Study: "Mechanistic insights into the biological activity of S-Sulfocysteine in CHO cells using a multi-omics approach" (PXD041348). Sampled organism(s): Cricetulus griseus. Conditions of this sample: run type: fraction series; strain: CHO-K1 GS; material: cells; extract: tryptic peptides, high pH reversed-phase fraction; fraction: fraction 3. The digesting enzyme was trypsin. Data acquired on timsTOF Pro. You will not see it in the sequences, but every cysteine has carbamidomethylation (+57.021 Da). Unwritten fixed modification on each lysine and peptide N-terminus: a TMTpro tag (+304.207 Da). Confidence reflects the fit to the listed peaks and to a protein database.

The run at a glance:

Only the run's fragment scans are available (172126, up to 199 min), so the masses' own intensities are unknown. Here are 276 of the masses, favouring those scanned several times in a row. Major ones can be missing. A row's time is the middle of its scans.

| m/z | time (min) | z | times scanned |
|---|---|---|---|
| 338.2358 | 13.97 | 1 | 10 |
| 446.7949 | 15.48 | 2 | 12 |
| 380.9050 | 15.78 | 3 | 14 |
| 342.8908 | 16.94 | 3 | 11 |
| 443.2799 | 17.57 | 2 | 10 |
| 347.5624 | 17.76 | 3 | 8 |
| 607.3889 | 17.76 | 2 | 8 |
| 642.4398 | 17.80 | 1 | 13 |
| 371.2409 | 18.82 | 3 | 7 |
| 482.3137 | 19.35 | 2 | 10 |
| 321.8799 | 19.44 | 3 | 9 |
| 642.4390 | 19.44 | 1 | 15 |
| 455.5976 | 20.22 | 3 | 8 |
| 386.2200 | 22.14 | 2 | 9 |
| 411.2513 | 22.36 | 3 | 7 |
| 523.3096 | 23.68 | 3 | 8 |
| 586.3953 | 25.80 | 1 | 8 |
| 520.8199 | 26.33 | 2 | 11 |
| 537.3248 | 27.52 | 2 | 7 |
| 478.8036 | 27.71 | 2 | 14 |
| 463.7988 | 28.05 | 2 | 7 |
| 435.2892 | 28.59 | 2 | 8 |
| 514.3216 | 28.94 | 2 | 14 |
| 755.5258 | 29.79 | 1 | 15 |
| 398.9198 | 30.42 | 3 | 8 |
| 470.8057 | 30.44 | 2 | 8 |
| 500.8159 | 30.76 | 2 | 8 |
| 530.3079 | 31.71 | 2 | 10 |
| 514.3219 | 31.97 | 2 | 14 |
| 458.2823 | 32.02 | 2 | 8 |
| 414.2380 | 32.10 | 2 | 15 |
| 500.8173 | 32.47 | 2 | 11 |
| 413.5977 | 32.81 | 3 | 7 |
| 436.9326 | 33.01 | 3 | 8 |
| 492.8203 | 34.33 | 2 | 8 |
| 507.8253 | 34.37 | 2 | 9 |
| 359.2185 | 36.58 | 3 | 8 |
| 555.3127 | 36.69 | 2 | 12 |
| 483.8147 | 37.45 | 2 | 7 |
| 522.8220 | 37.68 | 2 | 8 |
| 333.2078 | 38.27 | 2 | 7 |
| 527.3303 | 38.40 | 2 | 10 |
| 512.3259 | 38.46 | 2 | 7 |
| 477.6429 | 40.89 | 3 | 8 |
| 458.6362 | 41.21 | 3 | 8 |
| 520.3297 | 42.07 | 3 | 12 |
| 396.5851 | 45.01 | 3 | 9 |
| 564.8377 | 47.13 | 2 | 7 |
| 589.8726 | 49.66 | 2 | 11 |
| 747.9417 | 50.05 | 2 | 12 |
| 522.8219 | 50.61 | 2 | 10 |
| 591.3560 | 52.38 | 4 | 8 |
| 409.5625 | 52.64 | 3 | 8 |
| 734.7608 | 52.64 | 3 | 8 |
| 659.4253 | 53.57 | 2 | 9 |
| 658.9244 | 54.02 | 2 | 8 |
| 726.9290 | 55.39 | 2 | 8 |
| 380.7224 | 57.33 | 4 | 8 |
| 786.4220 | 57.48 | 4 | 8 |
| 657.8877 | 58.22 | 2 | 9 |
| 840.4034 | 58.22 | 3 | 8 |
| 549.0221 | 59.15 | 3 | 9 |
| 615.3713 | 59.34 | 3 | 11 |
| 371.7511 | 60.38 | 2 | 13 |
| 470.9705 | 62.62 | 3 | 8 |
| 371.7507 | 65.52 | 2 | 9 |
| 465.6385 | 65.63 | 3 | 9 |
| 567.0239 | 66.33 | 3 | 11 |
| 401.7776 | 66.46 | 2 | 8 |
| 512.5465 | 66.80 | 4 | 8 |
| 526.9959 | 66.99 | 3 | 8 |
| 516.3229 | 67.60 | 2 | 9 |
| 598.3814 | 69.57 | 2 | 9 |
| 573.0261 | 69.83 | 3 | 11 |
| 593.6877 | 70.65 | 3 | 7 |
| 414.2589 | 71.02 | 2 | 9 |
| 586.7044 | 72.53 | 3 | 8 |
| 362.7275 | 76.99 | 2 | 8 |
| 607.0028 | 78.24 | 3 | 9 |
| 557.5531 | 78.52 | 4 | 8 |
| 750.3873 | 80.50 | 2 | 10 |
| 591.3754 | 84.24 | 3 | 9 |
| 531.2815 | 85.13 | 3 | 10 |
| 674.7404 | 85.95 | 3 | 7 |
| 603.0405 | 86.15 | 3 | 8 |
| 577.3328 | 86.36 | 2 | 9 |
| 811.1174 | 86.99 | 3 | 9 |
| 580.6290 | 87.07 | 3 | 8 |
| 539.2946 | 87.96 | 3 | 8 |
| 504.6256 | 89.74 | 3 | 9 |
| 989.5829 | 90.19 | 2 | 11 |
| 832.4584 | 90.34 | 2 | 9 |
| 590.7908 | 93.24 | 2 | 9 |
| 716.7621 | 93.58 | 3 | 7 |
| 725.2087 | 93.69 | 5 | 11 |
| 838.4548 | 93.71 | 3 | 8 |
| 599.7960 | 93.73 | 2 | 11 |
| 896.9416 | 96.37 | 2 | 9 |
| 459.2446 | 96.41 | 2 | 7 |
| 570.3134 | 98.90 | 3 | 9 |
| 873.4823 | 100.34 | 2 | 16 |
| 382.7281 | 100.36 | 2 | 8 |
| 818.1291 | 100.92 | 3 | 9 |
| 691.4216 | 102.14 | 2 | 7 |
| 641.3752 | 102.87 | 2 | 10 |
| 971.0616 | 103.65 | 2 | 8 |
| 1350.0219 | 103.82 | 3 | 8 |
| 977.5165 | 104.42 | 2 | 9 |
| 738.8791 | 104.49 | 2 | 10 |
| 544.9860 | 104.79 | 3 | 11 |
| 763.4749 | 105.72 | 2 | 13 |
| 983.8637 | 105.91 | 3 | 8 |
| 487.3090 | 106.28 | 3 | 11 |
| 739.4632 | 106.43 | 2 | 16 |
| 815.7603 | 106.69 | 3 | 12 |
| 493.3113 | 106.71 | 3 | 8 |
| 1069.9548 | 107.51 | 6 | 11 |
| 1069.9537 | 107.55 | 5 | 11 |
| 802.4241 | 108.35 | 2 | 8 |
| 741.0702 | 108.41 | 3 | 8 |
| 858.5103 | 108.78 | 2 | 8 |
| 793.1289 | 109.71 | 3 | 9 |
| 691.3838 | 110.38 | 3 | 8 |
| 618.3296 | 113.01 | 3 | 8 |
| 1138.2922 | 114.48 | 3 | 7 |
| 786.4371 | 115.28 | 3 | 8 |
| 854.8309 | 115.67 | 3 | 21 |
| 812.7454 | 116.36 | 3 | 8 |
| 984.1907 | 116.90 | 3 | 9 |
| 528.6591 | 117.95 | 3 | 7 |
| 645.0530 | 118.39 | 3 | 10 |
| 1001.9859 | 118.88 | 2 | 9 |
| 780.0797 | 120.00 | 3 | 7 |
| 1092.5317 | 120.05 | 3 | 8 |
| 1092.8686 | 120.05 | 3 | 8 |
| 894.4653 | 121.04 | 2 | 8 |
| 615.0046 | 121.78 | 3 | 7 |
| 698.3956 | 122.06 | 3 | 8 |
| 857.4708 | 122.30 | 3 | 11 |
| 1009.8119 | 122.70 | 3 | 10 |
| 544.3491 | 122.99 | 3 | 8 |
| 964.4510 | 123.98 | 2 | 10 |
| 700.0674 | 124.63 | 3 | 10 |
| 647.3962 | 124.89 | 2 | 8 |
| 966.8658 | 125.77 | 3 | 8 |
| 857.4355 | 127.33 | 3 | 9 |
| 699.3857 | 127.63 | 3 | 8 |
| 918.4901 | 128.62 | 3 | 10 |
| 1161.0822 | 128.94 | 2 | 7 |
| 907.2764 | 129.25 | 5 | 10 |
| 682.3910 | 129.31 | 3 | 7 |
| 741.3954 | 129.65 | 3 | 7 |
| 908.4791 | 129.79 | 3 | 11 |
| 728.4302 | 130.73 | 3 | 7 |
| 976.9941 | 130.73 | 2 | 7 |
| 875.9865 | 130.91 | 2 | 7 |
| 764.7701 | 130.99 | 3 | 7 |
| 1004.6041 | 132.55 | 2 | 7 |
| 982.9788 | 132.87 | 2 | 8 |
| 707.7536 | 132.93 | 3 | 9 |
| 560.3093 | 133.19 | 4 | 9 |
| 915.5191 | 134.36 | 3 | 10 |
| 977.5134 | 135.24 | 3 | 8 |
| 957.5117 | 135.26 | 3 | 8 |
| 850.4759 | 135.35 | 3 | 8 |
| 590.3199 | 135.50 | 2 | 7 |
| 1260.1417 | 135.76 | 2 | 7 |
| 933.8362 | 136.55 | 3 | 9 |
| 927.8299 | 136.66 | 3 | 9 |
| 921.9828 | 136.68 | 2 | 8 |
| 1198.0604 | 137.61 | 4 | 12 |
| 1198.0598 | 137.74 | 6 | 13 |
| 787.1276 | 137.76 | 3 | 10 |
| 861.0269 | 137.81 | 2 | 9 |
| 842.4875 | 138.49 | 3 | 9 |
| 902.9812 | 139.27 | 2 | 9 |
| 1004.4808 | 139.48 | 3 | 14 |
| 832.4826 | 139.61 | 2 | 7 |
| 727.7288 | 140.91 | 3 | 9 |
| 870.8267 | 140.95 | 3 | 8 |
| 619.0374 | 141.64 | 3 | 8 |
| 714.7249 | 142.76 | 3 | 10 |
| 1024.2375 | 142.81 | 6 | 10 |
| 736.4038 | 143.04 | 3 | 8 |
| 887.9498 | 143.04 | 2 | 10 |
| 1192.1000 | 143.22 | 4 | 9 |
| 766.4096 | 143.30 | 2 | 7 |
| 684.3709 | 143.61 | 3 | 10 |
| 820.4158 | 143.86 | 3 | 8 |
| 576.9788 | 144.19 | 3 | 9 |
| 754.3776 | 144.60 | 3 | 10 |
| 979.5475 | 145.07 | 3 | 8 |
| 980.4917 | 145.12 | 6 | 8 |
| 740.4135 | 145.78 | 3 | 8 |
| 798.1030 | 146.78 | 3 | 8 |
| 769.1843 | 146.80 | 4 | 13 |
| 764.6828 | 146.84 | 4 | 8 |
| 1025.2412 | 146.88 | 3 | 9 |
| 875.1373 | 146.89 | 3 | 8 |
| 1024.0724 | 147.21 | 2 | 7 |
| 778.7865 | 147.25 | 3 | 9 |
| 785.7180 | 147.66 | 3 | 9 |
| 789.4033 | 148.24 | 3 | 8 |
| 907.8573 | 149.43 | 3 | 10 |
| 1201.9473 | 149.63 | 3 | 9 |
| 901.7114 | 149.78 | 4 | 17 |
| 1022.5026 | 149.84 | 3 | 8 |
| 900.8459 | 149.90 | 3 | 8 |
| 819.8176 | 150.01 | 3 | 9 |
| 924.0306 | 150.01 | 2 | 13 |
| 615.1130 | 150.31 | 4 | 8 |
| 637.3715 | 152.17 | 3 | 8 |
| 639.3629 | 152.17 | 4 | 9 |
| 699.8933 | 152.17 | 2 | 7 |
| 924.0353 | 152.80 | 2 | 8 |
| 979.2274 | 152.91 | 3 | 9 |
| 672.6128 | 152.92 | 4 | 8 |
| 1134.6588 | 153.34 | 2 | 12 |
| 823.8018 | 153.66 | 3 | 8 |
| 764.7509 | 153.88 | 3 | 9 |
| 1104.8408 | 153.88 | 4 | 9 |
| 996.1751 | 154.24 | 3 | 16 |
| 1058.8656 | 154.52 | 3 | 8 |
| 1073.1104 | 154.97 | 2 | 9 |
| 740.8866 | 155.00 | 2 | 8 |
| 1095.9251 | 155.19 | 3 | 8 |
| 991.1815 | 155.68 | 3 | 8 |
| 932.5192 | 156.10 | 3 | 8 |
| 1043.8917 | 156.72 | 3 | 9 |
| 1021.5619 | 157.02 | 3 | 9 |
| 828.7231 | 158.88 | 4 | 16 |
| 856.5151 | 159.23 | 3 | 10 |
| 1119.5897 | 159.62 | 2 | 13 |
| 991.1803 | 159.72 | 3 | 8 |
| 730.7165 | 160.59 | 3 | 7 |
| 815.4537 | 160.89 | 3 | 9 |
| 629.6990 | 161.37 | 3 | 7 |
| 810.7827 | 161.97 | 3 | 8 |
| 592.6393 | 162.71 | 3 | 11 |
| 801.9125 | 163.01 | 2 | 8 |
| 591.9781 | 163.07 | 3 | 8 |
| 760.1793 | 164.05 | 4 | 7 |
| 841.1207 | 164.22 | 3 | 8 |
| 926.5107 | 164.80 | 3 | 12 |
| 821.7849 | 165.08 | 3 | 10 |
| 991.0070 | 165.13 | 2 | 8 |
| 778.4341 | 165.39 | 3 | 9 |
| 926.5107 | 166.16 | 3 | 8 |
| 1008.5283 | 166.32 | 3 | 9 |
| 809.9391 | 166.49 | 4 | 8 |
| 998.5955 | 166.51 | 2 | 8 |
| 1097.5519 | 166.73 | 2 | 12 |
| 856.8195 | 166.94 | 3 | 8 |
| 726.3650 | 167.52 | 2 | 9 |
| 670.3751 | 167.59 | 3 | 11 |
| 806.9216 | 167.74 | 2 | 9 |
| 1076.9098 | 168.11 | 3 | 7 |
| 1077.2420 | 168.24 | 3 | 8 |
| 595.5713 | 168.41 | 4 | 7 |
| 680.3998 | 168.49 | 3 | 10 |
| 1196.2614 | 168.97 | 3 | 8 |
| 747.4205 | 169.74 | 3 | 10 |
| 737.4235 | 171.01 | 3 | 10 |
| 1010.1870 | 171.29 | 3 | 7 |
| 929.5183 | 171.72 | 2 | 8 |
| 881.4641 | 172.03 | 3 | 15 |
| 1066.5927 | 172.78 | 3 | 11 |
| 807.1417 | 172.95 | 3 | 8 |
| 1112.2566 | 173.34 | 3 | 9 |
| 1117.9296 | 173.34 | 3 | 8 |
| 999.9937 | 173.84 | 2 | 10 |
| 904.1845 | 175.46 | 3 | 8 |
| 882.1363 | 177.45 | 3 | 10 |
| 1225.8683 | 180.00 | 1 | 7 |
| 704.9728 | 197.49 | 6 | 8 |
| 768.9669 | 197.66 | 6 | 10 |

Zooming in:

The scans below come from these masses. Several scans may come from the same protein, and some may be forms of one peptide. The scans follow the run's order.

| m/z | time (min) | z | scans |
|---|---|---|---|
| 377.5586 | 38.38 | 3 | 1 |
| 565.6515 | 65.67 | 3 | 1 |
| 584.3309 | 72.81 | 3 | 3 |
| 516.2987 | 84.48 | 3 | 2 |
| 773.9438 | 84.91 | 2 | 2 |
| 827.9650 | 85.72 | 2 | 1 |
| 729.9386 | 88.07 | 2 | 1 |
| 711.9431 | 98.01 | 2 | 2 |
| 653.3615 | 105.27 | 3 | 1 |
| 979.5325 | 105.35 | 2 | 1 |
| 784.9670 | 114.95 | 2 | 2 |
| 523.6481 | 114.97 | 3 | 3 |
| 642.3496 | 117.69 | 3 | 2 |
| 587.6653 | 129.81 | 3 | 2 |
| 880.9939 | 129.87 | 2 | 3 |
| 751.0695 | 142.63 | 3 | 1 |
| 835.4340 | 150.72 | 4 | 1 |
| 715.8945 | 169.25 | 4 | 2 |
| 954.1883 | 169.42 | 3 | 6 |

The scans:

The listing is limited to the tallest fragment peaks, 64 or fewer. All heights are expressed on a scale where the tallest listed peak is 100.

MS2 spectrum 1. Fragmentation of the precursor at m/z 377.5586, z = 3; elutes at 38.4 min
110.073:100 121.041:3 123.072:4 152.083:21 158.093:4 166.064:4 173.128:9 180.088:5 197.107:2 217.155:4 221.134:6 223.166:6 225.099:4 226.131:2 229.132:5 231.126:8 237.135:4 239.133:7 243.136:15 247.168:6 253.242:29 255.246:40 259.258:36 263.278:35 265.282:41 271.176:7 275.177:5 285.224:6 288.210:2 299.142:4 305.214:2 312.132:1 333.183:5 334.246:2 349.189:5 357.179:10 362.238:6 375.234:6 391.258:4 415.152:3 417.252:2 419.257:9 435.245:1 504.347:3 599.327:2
Likeliest peptide: GGLSHSLR
Reliability: doubtful, 30%
Peak annotations:
m/z 110.073: immonium H
m/z 419.257: b2
m/z 271.176: y2-NH3
m/z 362.238: b1
m/z 375.234: y3
m/z 158.093: y1-NH3
m/z 391.258: a2
m/z 504.347: a3
m/z 599.327: y5
m/z 334.246: a1
m/z 305.214: intact tag
m/z 312.132: SHS internal

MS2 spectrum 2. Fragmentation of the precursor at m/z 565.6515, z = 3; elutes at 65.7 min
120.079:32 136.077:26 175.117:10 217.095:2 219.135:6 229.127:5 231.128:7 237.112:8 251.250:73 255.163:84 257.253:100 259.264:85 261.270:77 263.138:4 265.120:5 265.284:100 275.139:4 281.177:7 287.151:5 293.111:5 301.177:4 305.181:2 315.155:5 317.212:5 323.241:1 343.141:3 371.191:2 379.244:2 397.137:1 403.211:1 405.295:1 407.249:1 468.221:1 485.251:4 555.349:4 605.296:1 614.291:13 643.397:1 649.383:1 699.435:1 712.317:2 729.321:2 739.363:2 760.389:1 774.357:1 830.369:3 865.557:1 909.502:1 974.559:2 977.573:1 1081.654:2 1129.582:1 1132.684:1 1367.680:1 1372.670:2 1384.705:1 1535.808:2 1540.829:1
Likeliest peptide: QKTDEYFR
Reliability: fairly confident, 90%
Peak annotations:
m/z 120.079: immonium F
m/z 136.077: immonium Y
m/z 614.291: y4
m/z 175.117: y1
m/z 485.251: y3
m/z 830.369: y6
m/z 1081.654: b4
m/z 729.321: y5
m/z 468.221: y3-NH3

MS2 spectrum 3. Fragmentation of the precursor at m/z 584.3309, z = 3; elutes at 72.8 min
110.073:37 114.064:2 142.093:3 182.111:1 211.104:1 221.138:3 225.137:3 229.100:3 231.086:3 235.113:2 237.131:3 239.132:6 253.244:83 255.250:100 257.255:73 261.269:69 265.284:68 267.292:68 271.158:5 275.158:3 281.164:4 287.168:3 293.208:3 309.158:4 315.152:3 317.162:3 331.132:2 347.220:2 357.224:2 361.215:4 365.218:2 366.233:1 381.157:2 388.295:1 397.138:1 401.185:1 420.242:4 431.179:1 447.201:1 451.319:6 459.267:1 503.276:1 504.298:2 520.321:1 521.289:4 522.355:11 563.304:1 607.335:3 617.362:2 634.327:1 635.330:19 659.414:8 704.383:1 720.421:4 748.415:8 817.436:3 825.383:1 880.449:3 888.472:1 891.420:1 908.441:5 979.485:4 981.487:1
Likeliest peptide: no peptide assigned

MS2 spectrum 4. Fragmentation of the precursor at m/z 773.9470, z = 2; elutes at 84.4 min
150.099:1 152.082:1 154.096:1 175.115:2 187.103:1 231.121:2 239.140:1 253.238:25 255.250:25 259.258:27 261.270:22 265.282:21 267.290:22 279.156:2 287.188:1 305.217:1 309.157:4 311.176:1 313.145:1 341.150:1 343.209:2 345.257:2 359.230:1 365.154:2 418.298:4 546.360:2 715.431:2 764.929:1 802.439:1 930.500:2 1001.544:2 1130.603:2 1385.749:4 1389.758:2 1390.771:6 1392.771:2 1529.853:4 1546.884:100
Likeliest peptide: LQAQSLSSVGPR
Reliability: fairly confident, 90%
Peak annotations:
m/z 1546.884: parent
m/z 418.298: b1
m/z 930.500: y9
m/z 1001.544: y10
m/z 546.360: b2
m/z 305.217: intact tag
m/z 764.929: parent-H2O^2+
m/z 802.439: y8

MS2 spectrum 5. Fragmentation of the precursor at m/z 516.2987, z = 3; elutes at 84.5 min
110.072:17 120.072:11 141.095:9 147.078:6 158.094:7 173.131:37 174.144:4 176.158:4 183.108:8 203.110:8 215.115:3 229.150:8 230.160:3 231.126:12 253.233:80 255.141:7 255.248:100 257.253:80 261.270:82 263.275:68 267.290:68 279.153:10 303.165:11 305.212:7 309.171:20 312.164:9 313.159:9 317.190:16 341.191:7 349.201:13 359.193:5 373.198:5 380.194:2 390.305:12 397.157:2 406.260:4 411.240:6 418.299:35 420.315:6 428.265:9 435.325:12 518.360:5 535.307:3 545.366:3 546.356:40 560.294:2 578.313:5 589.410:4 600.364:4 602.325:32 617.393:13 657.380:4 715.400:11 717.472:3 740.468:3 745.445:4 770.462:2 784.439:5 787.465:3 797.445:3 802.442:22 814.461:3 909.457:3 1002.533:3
The same neutral mass as scan 4, at another charge and at about the same time. The peaks in common include that scan's b1, b2 and y8.
Likeliest peptide: LQAQSLSSVGPR
Reliability: confident, 99%
Peak annotations:
m/z 546.356: b2
m/z 418.299: b1
m/z 602.325: y6
m/z 802.442: y8
m/z 349.201: y7-H2O^2+
m/z 617.393: b3
m/z 390.305: a1
m/z 715.400: y7
m/z 428.265: y4
m/z 312.164: y3-NH3
m/z 158.094: y1-NH3
m/z 255.141: y2-NH3
m/z 305.212: intact tag
m/z 411.240: y4-NH3
m/z 784.439: y8-H2O
m/z 518.360: a2
m/z 600.364: b3-NH3
m/z 745.445: b4
m/z 814.461: b5-H2O

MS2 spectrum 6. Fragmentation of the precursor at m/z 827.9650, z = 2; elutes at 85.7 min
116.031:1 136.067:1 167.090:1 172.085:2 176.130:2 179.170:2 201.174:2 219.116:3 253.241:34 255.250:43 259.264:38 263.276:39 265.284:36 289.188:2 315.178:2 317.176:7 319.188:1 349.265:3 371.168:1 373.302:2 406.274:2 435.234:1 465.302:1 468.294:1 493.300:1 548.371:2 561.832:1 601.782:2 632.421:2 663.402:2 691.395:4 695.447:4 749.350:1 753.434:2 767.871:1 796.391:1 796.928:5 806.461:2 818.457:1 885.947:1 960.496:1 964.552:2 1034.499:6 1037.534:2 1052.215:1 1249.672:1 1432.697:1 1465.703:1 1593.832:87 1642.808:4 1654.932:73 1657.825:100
Likeliest peptide: TSPTPGDFPK
Reliability: fairly confident, 90%
Peak annotations:
m/z 1654.932: parent
m/z 695.447: y3
m/z 691.395: b4
m/z 663.402: a4
m/z 964.552: y6
m/z 548.371: y2
m/z 493.300: b2
m/z 1249.672: y9
m/z 960.496: b7
m/z 465.302: a2

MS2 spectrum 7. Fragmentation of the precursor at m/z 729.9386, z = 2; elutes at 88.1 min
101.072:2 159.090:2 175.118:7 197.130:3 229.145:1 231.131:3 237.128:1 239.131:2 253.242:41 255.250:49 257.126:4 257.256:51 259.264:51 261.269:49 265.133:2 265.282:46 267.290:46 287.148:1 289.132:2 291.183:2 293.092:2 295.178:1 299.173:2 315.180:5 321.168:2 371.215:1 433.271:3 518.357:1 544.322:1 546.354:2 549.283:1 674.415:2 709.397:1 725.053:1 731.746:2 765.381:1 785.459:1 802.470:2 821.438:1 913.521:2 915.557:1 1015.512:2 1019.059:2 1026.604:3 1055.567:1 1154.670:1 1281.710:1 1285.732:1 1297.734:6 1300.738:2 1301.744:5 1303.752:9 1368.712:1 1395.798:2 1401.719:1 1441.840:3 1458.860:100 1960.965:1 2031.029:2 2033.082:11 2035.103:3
Likeliest peptide: QLQQLQQLR
Reliability: fairly confident, 90%
Peak annotations:
m/z 1458.860: parent
m/z 175.118: y1
m/z 1026.604: y8
m/z 433.271: b1
m/z 913.521: y7
m/z 674.415: b3
m/z 802.470: b4
m/z 546.354: b2
m/z 101.072: immonium Q
m/z 915.557: b5
m/z 785.459: y6
m/z 518.357: a2
m/z 544.322: y4

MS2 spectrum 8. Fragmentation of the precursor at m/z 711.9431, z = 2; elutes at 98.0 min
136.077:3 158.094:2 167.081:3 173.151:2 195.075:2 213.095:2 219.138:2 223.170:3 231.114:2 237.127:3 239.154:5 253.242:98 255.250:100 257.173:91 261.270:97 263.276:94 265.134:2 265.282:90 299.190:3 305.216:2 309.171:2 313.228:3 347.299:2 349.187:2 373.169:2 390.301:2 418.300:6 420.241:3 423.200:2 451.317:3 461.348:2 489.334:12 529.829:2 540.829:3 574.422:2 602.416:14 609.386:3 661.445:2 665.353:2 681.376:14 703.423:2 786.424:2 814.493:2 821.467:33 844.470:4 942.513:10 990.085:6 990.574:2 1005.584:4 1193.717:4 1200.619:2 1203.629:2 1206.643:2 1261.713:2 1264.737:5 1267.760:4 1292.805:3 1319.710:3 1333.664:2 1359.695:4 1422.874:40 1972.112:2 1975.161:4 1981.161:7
Likeliest peptide: IAIPDASK
Reliability: fairly confident, 90%
Peak annotations:
m/z 1422.874: parent
m/z 821.467: y5
m/z 602.416: b3
m/z 489.334: b2
m/z 418.300: b1
m/z 1005.584: y7
m/z 451.317: y1
m/z 609.386: y3
m/z 390.301: a1
m/z 814.493: b5
m/z 574.422: a3
m/z 703.423: parent-NH3^2+

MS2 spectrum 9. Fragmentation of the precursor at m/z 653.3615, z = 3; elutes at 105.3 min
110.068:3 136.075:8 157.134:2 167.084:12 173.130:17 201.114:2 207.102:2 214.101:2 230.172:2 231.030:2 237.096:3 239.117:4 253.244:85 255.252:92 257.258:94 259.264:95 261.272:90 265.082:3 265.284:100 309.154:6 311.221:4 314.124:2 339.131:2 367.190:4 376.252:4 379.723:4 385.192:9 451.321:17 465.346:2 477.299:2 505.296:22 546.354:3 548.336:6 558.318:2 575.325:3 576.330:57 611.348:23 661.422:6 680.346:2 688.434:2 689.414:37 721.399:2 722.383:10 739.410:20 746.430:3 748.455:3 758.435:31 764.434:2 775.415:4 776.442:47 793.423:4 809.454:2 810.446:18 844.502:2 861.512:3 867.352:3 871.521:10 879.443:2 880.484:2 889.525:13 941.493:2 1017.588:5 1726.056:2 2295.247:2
Likeliest peptide: AEAISLQMAQCK
Reliability: confident, 99%
Peak annotations:
m/z 576.330: b3
m/z 776.442: b5
m/z 689.414: b4
m/z 758.435: b5-H2O
m/z 611.348: y2
m/z 505.296: b2
m/z 739.410: y3
m/z 810.446: y4
m/z 451.321: y1
m/z 889.525: b6
m/z 871.521: b6-H2O
m/z 722.383: y3-NH3
m/z 661.422: a4
m/z 548.336: a3
m/z 1017.588: b7
m/z 793.423: y4-NH3
m/z 376.252: b1
m/z 748.455: a5
m/z 558.318: b3-H2O
m/z 941.493: y5
m/z 477.299: a2
m/z 721.399: y3-H2O

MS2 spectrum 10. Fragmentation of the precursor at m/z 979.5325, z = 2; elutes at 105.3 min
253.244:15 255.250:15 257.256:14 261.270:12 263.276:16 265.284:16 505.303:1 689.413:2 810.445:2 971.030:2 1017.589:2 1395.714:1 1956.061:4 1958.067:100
The same neutral mass as scan 9, in a different charge state and at about the same time. The peaks in common include scan 9's b2, b4, b7 and y4.
Likeliest peptide: AEAISLQMAQCK
Reliability: fairly confident, 90%
Peak annotations:
m/z 1958.067: parent
m/z 689.413: b4
m/z 971.030: parent-NH3^2+
m/z 810.445: y4
m/z 1017.589: b7
m/z 505.303: b2

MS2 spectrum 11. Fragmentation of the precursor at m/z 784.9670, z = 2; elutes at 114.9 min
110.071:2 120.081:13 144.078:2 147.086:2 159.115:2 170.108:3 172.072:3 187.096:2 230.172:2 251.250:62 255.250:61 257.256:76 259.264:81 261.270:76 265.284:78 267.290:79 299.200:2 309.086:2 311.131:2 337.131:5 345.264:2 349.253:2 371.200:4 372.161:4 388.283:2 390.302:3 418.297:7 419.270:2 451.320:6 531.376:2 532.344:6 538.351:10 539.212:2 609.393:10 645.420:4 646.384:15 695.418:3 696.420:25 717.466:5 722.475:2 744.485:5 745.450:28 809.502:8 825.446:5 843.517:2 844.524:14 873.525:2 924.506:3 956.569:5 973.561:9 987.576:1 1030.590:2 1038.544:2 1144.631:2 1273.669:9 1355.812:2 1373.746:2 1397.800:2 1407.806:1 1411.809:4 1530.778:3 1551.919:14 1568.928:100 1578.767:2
Likeliest peptide: LLNVENMK
Reliability: fairly confident, 90%
Peak annotations:
m/z 1568.928: parent
m/z 418.297: b1
m/z 451.320: y1
m/z 825.446: y4
m/z 744.485: b4
m/z 645.420: b3
m/z 390.302: a1
m/z 924.506: y5
m/z 873.525: b5
m/z 1038.544: y6
m/z 531.376: b2
m/z 987.576: b6

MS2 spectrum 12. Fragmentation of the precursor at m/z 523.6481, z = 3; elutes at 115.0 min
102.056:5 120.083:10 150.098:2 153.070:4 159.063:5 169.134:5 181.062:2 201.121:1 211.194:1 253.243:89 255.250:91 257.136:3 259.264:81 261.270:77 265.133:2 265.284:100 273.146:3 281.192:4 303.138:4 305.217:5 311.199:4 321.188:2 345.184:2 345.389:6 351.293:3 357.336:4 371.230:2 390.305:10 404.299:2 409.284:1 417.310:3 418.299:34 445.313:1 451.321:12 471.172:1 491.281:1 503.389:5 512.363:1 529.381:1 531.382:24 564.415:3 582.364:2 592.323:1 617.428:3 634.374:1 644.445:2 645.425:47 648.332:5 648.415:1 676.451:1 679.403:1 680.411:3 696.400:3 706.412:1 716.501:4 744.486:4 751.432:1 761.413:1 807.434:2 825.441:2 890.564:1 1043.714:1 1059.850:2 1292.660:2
The same neutral mass as scan 11, at another charge and at about the same time. Shared peaks include that scan's b1, b2, b3, b4, y1 and y4.
Likeliest peptide: LLNVENMK
Reliability: confident, 99%
Peak annotations:
m/z 645.425: b3
m/z 418.299: b1
m/z 531.382: b2
m/z 451.321: y1
m/z 390.305: a1
m/z 503.389: a2
m/z 102.056: immonium E
m/z 716.501: a4
m/z 744.486: b4
m/z 617.428: a3
m/z 696.400: y3
m/z 582.364: y2
m/z 807.434: y4-H2O
m/z 825.441: y4

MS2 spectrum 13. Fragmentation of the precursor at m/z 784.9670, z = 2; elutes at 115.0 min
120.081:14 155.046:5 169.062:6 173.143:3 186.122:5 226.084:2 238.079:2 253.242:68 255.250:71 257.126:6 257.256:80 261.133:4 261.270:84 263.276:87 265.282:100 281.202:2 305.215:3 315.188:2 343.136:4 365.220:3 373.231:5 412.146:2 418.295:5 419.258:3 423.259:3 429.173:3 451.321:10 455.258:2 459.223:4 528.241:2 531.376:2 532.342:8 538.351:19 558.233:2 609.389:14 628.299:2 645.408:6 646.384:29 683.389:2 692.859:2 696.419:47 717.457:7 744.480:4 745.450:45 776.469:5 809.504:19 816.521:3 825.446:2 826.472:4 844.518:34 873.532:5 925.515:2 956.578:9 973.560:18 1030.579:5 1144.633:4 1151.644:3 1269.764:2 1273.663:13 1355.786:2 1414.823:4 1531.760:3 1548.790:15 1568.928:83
Same precursor as scan 11 and at about the same time. Shared peaks include scan 11's b1, b2, b4, b5, y1 and y4.
Likeliest peptide: LLNVENMK
Reliability: fairly confident, 90%
Peak annotations:
m/z 1568.928: parent
m/z 451.321: y1
m/z 776.469: parent-NH3^2+
m/z 873.532: b5
m/z 418.295: b1
m/z 744.480: b4
m/z 305.215: intact tag
m/z 1151.644: y7
m/z 531.376: b2
m/z 825.446: y4

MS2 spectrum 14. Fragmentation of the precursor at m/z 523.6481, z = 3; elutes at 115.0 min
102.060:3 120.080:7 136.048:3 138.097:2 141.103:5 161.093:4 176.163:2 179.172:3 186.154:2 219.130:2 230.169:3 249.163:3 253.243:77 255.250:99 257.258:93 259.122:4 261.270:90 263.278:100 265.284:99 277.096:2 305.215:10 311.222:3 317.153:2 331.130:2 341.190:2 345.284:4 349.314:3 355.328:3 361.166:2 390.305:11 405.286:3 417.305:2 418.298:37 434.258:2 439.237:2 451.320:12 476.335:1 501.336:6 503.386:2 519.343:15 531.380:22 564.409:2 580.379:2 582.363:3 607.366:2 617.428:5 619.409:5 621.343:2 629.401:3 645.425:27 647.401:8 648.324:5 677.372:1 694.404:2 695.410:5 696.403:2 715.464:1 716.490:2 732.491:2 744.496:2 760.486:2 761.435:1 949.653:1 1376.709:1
The same precursor as scan 12 and at about the same time. The peaks in common include scan 12's b1, b2, b3, b4, y1, y2 and y3.
Likeliest peptide: LLNVENMK
Reliability: fairly confident, 90%
Peak annotations:
m/z 418.298: b1
m/z 645.425: b3
m/z 531.380: b2
m/z 451.320: y1
m/z 390.305: a1
m/z 305.215: intact tag
m/z 617.428: a3
m/z 582.363: y2
m/z 744.496: b4
m/z 696.403: y3
m/z 503.386: a2

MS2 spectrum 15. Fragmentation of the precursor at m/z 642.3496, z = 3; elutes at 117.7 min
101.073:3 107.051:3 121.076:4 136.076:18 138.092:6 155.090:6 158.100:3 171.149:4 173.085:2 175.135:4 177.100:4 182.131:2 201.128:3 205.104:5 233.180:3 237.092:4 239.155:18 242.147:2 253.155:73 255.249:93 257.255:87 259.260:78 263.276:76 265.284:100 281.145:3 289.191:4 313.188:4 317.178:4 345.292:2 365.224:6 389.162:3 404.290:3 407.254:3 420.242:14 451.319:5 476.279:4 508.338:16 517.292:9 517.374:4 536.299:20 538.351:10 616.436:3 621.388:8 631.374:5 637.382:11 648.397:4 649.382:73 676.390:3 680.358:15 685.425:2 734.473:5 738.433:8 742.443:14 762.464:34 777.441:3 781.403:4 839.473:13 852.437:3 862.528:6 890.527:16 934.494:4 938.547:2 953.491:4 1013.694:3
Likeliest peptide: DPYTATMVGFSK
Reliability: fairly confident, 90%
Peak annotations:
m/z 136.076: immonium Y
m/z 680.358: b3
m/z 420.242: b1
m/z 742.443: y4
m/z 538.351: y2
m/z 517.292: b2
m/z 451.319: y1
m/z 953.491: b6
m/z 781.403: b4
m/z 852.437: b5
m/z 685.425: y3

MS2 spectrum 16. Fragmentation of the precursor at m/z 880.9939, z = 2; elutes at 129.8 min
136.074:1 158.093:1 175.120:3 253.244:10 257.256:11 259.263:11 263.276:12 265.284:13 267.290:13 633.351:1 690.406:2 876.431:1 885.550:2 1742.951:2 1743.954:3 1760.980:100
Likeliest peptide: VNDQDNLISGILR
Reliability: fairly confident, 90%
Peak annotations:
m/z 1760.980: parent
m/z 175.120: y1
m/z 885.550: y8
m/z 633.351: b3
m/z 158.093: y1-NH3
m/z 876.431: b5

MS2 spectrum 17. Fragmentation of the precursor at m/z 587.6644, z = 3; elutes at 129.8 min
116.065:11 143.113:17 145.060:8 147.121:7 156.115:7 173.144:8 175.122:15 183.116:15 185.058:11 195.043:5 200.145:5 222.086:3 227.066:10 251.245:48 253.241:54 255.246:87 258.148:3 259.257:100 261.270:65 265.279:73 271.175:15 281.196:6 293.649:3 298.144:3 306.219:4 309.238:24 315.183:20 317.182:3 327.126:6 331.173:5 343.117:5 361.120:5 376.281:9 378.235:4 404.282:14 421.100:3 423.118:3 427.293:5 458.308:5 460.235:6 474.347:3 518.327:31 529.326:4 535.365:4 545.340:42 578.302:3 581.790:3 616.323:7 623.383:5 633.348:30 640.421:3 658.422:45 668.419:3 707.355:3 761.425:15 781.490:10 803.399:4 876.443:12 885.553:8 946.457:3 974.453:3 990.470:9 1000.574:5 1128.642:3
Same neutral mass as scan 16, at another charge and at about the same time. Recurring here: scan 16's b3, b5, y1 and y8.
Likeliest peptide: VNDQDNLISGILR
Reliability: confident, 99%
Peak annotations:
m/z 658.422: y6
m/z 545.340: y5
m/z 518.327: b2
m/z 633.348: b3
m/z 761.425: b4
m/z 175.122: y1
m/z 271.175: y2-NH3
m/z 404.282: b1
m/z 876.443: b5
m/z 990.470: b6
m/z 376.281: a1
m/z 885.553: y8
m/z 616.323: b3-NH3
m/z 1000.574: y9
m/z 458.308: y4
m/z 640.421: y6-H2O
m/z 1128.642: y10

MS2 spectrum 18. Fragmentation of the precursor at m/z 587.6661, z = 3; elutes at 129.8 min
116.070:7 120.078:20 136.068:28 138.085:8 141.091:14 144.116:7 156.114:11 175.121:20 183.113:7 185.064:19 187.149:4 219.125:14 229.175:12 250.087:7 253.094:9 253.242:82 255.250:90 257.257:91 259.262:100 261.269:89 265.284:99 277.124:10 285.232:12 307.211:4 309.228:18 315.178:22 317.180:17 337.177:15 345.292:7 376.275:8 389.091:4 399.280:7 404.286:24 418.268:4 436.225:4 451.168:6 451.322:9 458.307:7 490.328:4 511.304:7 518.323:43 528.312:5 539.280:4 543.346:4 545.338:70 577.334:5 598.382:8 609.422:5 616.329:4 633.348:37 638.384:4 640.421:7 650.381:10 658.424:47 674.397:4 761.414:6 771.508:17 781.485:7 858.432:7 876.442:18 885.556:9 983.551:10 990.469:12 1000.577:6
Same neutral mass as scan 16, at another charge and at about the same time. Recurring here: scan 16's b3, b5, y1 and y8.
Likeliest peptide: VNDQDNLISGILR
Reliability: confident, 99%
Peak annotations:
m/z 545.338: y5
m/z 658.424: y6
m/z 518.323: b2
m/z 633.348: b3
m/z 404.286: b1
m/z 175.121: y1
m/z 876.442: b5
m/z 771.508: y7
m/z 990.469: b6
m/z 983.551: y9-NH3
m/z 885.556: y8
m/z 858.432: b5-H2O
m/z 458.307: y4
m/z 640.421: y6-H2O
m/z 761.414: b4
m/z 1000.577: y9
m/z 528.312: y5-NH3
m/z 490.328: a2
m/z 616.329: b3-NH3

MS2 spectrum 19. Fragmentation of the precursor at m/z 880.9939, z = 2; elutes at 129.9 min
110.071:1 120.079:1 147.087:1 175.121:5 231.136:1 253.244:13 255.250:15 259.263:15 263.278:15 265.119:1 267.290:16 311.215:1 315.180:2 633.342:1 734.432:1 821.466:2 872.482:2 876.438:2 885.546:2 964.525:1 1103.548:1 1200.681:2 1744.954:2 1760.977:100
The same precursor as scan 16 and at about the same time. Recurring here: that scan's b3, b5, y1 and y8.
Likeliest peptide: VNDQDNLISGILR
Reliability: fairly confident, 90%
Peak annotations:
m/z 1760.977: parent
m/z 175.121: y1
m/z 885.546: y8
m/z 876.438: b5
m/z 872.482: parent-NH3^2+
m/z 633.342: b3
m/z 1103.548: b7

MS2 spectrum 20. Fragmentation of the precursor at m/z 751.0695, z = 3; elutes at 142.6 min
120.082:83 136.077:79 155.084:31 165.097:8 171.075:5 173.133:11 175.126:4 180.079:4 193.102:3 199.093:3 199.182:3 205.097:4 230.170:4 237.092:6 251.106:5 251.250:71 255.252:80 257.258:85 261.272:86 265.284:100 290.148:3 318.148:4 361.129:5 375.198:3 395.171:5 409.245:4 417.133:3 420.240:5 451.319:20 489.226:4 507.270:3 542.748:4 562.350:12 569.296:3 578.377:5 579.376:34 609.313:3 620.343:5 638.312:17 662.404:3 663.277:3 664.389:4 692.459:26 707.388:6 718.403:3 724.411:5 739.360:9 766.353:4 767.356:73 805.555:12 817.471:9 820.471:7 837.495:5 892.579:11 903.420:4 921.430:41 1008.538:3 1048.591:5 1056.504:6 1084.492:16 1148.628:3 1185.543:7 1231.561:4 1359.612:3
Likeliest peptide: DSMEPGYFQSLLQK
Reliability: confident, 99%
Peak annotations:
m/z 120.082: immonium F
m/z 136.077: immonium Y
m/z 767.356: b4
m/z 921.430: b6
m/z 579.376: y2
m/z 692.459: y3
m/z 451.319: y1
m/z 638.312: b3
m/z 1084.492: b7
m/z 562.350: y2-NH3
m/z 892.579: y5
m/z 739.360: a4
m/z 1056.504: a7
m/z 420.240: b1
m/z 903.420: b6-H2O
m/z 1231.561: b8
m/z 1359.612: b9
m/z 507.270: b2

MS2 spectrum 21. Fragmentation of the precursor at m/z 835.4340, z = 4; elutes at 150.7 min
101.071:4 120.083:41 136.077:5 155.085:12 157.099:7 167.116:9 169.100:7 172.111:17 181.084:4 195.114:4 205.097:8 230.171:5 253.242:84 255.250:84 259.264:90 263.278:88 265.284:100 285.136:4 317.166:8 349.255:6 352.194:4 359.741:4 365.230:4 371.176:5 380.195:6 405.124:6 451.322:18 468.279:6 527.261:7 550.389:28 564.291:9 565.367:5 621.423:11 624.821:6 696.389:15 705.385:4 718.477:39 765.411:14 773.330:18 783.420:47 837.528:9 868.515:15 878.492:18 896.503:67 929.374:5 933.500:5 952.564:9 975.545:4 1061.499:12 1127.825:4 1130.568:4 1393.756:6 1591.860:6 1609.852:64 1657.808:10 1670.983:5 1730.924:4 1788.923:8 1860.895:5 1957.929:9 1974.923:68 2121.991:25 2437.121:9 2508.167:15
Likeliest peptide: GSDPSTNQRPPSEMADFLSDAIPGLK
Reliability: fairly confident, 90%
Peak annotations:
m/z 1974.923: b16
m/z 120.083: immonium F
m/z 718.477: y4
m/z 2121.991: b17
m/z 451.322: y1
m/z 2508.167: b21
m/z 1061.499: b17^2+
m/z 621.423: y3
m/z 1657.808: b13
m/z 564.291: b3
m/z 2437.121: b20
m/z 359.741: y4^2+
m/z 101.071: immonium Q
Looks chimeric with: YLDSIPPGQFMDSSLVK (3+), giving y2 550.389, b3 696.389, b4 783.420, b5 896.503, y6 952.564, y12 1609.852

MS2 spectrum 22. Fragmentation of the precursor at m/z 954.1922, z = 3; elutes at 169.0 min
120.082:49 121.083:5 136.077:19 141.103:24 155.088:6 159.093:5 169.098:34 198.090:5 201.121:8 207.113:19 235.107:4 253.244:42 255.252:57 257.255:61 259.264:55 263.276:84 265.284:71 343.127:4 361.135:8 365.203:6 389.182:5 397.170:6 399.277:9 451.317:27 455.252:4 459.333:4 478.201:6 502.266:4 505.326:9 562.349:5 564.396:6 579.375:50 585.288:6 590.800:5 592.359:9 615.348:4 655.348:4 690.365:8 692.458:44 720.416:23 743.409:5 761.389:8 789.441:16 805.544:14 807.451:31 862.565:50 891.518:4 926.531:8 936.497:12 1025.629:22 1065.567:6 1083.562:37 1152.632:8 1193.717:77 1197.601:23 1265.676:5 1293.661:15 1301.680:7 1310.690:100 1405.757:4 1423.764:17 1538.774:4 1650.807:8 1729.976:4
Likeliest peptide: SLSQSFENLLDEPAYGLIQK
Reliability: confident, 99%
Peak annotations:
m/z 1310.690: b9
m/z 1193.717: y8
m/z 579.375: y2
m/z 862.565: y5
m/z 120.082: immonium F
m/z 692.458: y3
m/z 1083.562: b7
m/z 169.098: PA internal
m/z 807.451: b5
m/z 451.317: y1
m/z 141.103: PA-CO internal
m/z 720.416: b4
m/z 1197.601: b8
m/z 1025.629: y6
m/z 136.077: immonium Y
m/z 207.113: SF-CO internal
m/z 1423.764: b10
m/z 789.441: b5-H2O
m/z 1293.661: b9-NH3
m/z 805.544: y4
m/z 936.497: b6-H2O
m/z 505.326: b2
m/z 592.359: b3
m/z 1650.807: b12-NH3
m/z 201.121: LS internal
m/z 562.349: y2-NH3
m/z 389.182: PAYG internal
m/z 1405.757: b10-H2O
m/z 615.348: PAYGLI internal
m/z 502.266: PAYGL internal
m/z 235.107: SF internal
m/z 1538.774: b11

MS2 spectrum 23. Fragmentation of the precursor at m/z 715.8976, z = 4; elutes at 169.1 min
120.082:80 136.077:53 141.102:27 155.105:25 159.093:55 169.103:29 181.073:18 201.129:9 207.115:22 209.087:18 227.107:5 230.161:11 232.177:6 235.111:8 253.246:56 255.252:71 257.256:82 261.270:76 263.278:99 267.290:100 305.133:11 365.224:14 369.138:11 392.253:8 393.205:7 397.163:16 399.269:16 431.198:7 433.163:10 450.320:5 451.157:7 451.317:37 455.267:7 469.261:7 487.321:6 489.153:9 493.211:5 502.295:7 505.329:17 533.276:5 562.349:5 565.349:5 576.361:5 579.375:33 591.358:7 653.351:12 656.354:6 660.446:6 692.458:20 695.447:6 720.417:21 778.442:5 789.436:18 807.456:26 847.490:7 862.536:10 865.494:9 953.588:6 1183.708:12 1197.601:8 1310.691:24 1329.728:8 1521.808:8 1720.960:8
Same neutral mass as scan 22, at another charge and at about the same time. Shared peaks include scan 22's b2, b4, b5, b8, b9, y1, y2 and y3.
Likeliest peptide: SLSQSFENLLDEPAYGLIQK
Reliability: fairly confident, 90%
Peak annotations:
m/z 120.082: immonium F
m/z 136.077: immonium Y
m/z 451.317: y1
m/z 579.375: y2
m/z 807.456: b5
m/z 1310.691: b9
m/z 720.417: b4
m/z 692.458: y3
m/z 789.436: b5-H2O
m/z 505.329: b2
m/z 1197.601: b8
m/z 487.321: b2-H2O
m/z 562.349: y2-NH3

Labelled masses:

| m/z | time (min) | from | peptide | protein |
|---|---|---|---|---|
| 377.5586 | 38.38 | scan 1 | GGLSHSLR (only a guess) | Tbc1d15, if the peptide is right |
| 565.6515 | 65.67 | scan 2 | QKTDEYFR | Tbc1d15 |
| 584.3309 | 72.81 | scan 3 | no label | - |
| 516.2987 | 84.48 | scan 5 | LQAQSLSSVGPR | U4/U6.U5 tri-snRNP-associated protein 1 (G3I2F8) |
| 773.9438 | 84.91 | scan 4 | LQAQSLSSVGPR | U4/U6.U5 tri-snRNP-associated protein 1 (G3I2F8) |
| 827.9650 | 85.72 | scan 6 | TSPTPGDFPK | Tbc1d2b |
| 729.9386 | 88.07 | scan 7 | QLQQLQQLR | U4/U6.U5 tri-snRNP-associated protein 1 (G3I2F8) |
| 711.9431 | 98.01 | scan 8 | IAIPDASK | Dctn3 |
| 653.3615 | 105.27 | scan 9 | AEAISLQMAQCK | Tbc1d15 |
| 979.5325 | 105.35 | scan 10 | AEAISLQMAQCK | Tbc1d15 |
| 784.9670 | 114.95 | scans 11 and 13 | LLNVENMK | Tbc1d15 |
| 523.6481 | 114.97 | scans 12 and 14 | LLNVENMK | Tbc1d15 |
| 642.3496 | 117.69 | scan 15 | DPYTATMVGFSK | Tbc1d15 |
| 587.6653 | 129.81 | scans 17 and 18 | VNDQDNLISGILR | Tbc1d15 |
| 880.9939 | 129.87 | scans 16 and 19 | VNDQDNLISGILR | Tbc1d15 |
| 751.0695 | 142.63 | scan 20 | DSMEPGYFQSLLQK | Tbc1d2b |
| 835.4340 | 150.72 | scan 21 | GSDPSTNQRPPSEMADFLSDAIPGLK | Tbc1d15 |
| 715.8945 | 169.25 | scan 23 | SLSQSFENLLDEPAYGLIQK | Tbc1d15 |
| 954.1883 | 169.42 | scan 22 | SLSQSFENLLDEPAYGLIQK | Tbc1d15 |

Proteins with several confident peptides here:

- Scans 2, 9, 10, 11, 12, 13, 14, 15, 16, 17, 18, 19, 21, 22 and 23: 7 peptides of TBC1 domain family member 15 (Tbc1d15, A0A8C2MJC3). These scans cover residues 27-39, 201-220, 224-235, 246-271, 315-322, 361-368 and 590-601 of its 673 residues. Scan 1 may belong here too.
- Scans 4, 5 and 7: 2 peptides of U4/U6.U5 tri-snRNP-associated protein 1 (I79_017600, G3I2F8). These scans cover residues 783-794 and 926-934 of its 1215 residues.
- Scans 6 and 20: 2 peptides of TBC1 domain family member 2B (Tbc1d2b, A0A8C2MI54). These scans cover residues 154-163 and 684-697 of its 962 residues.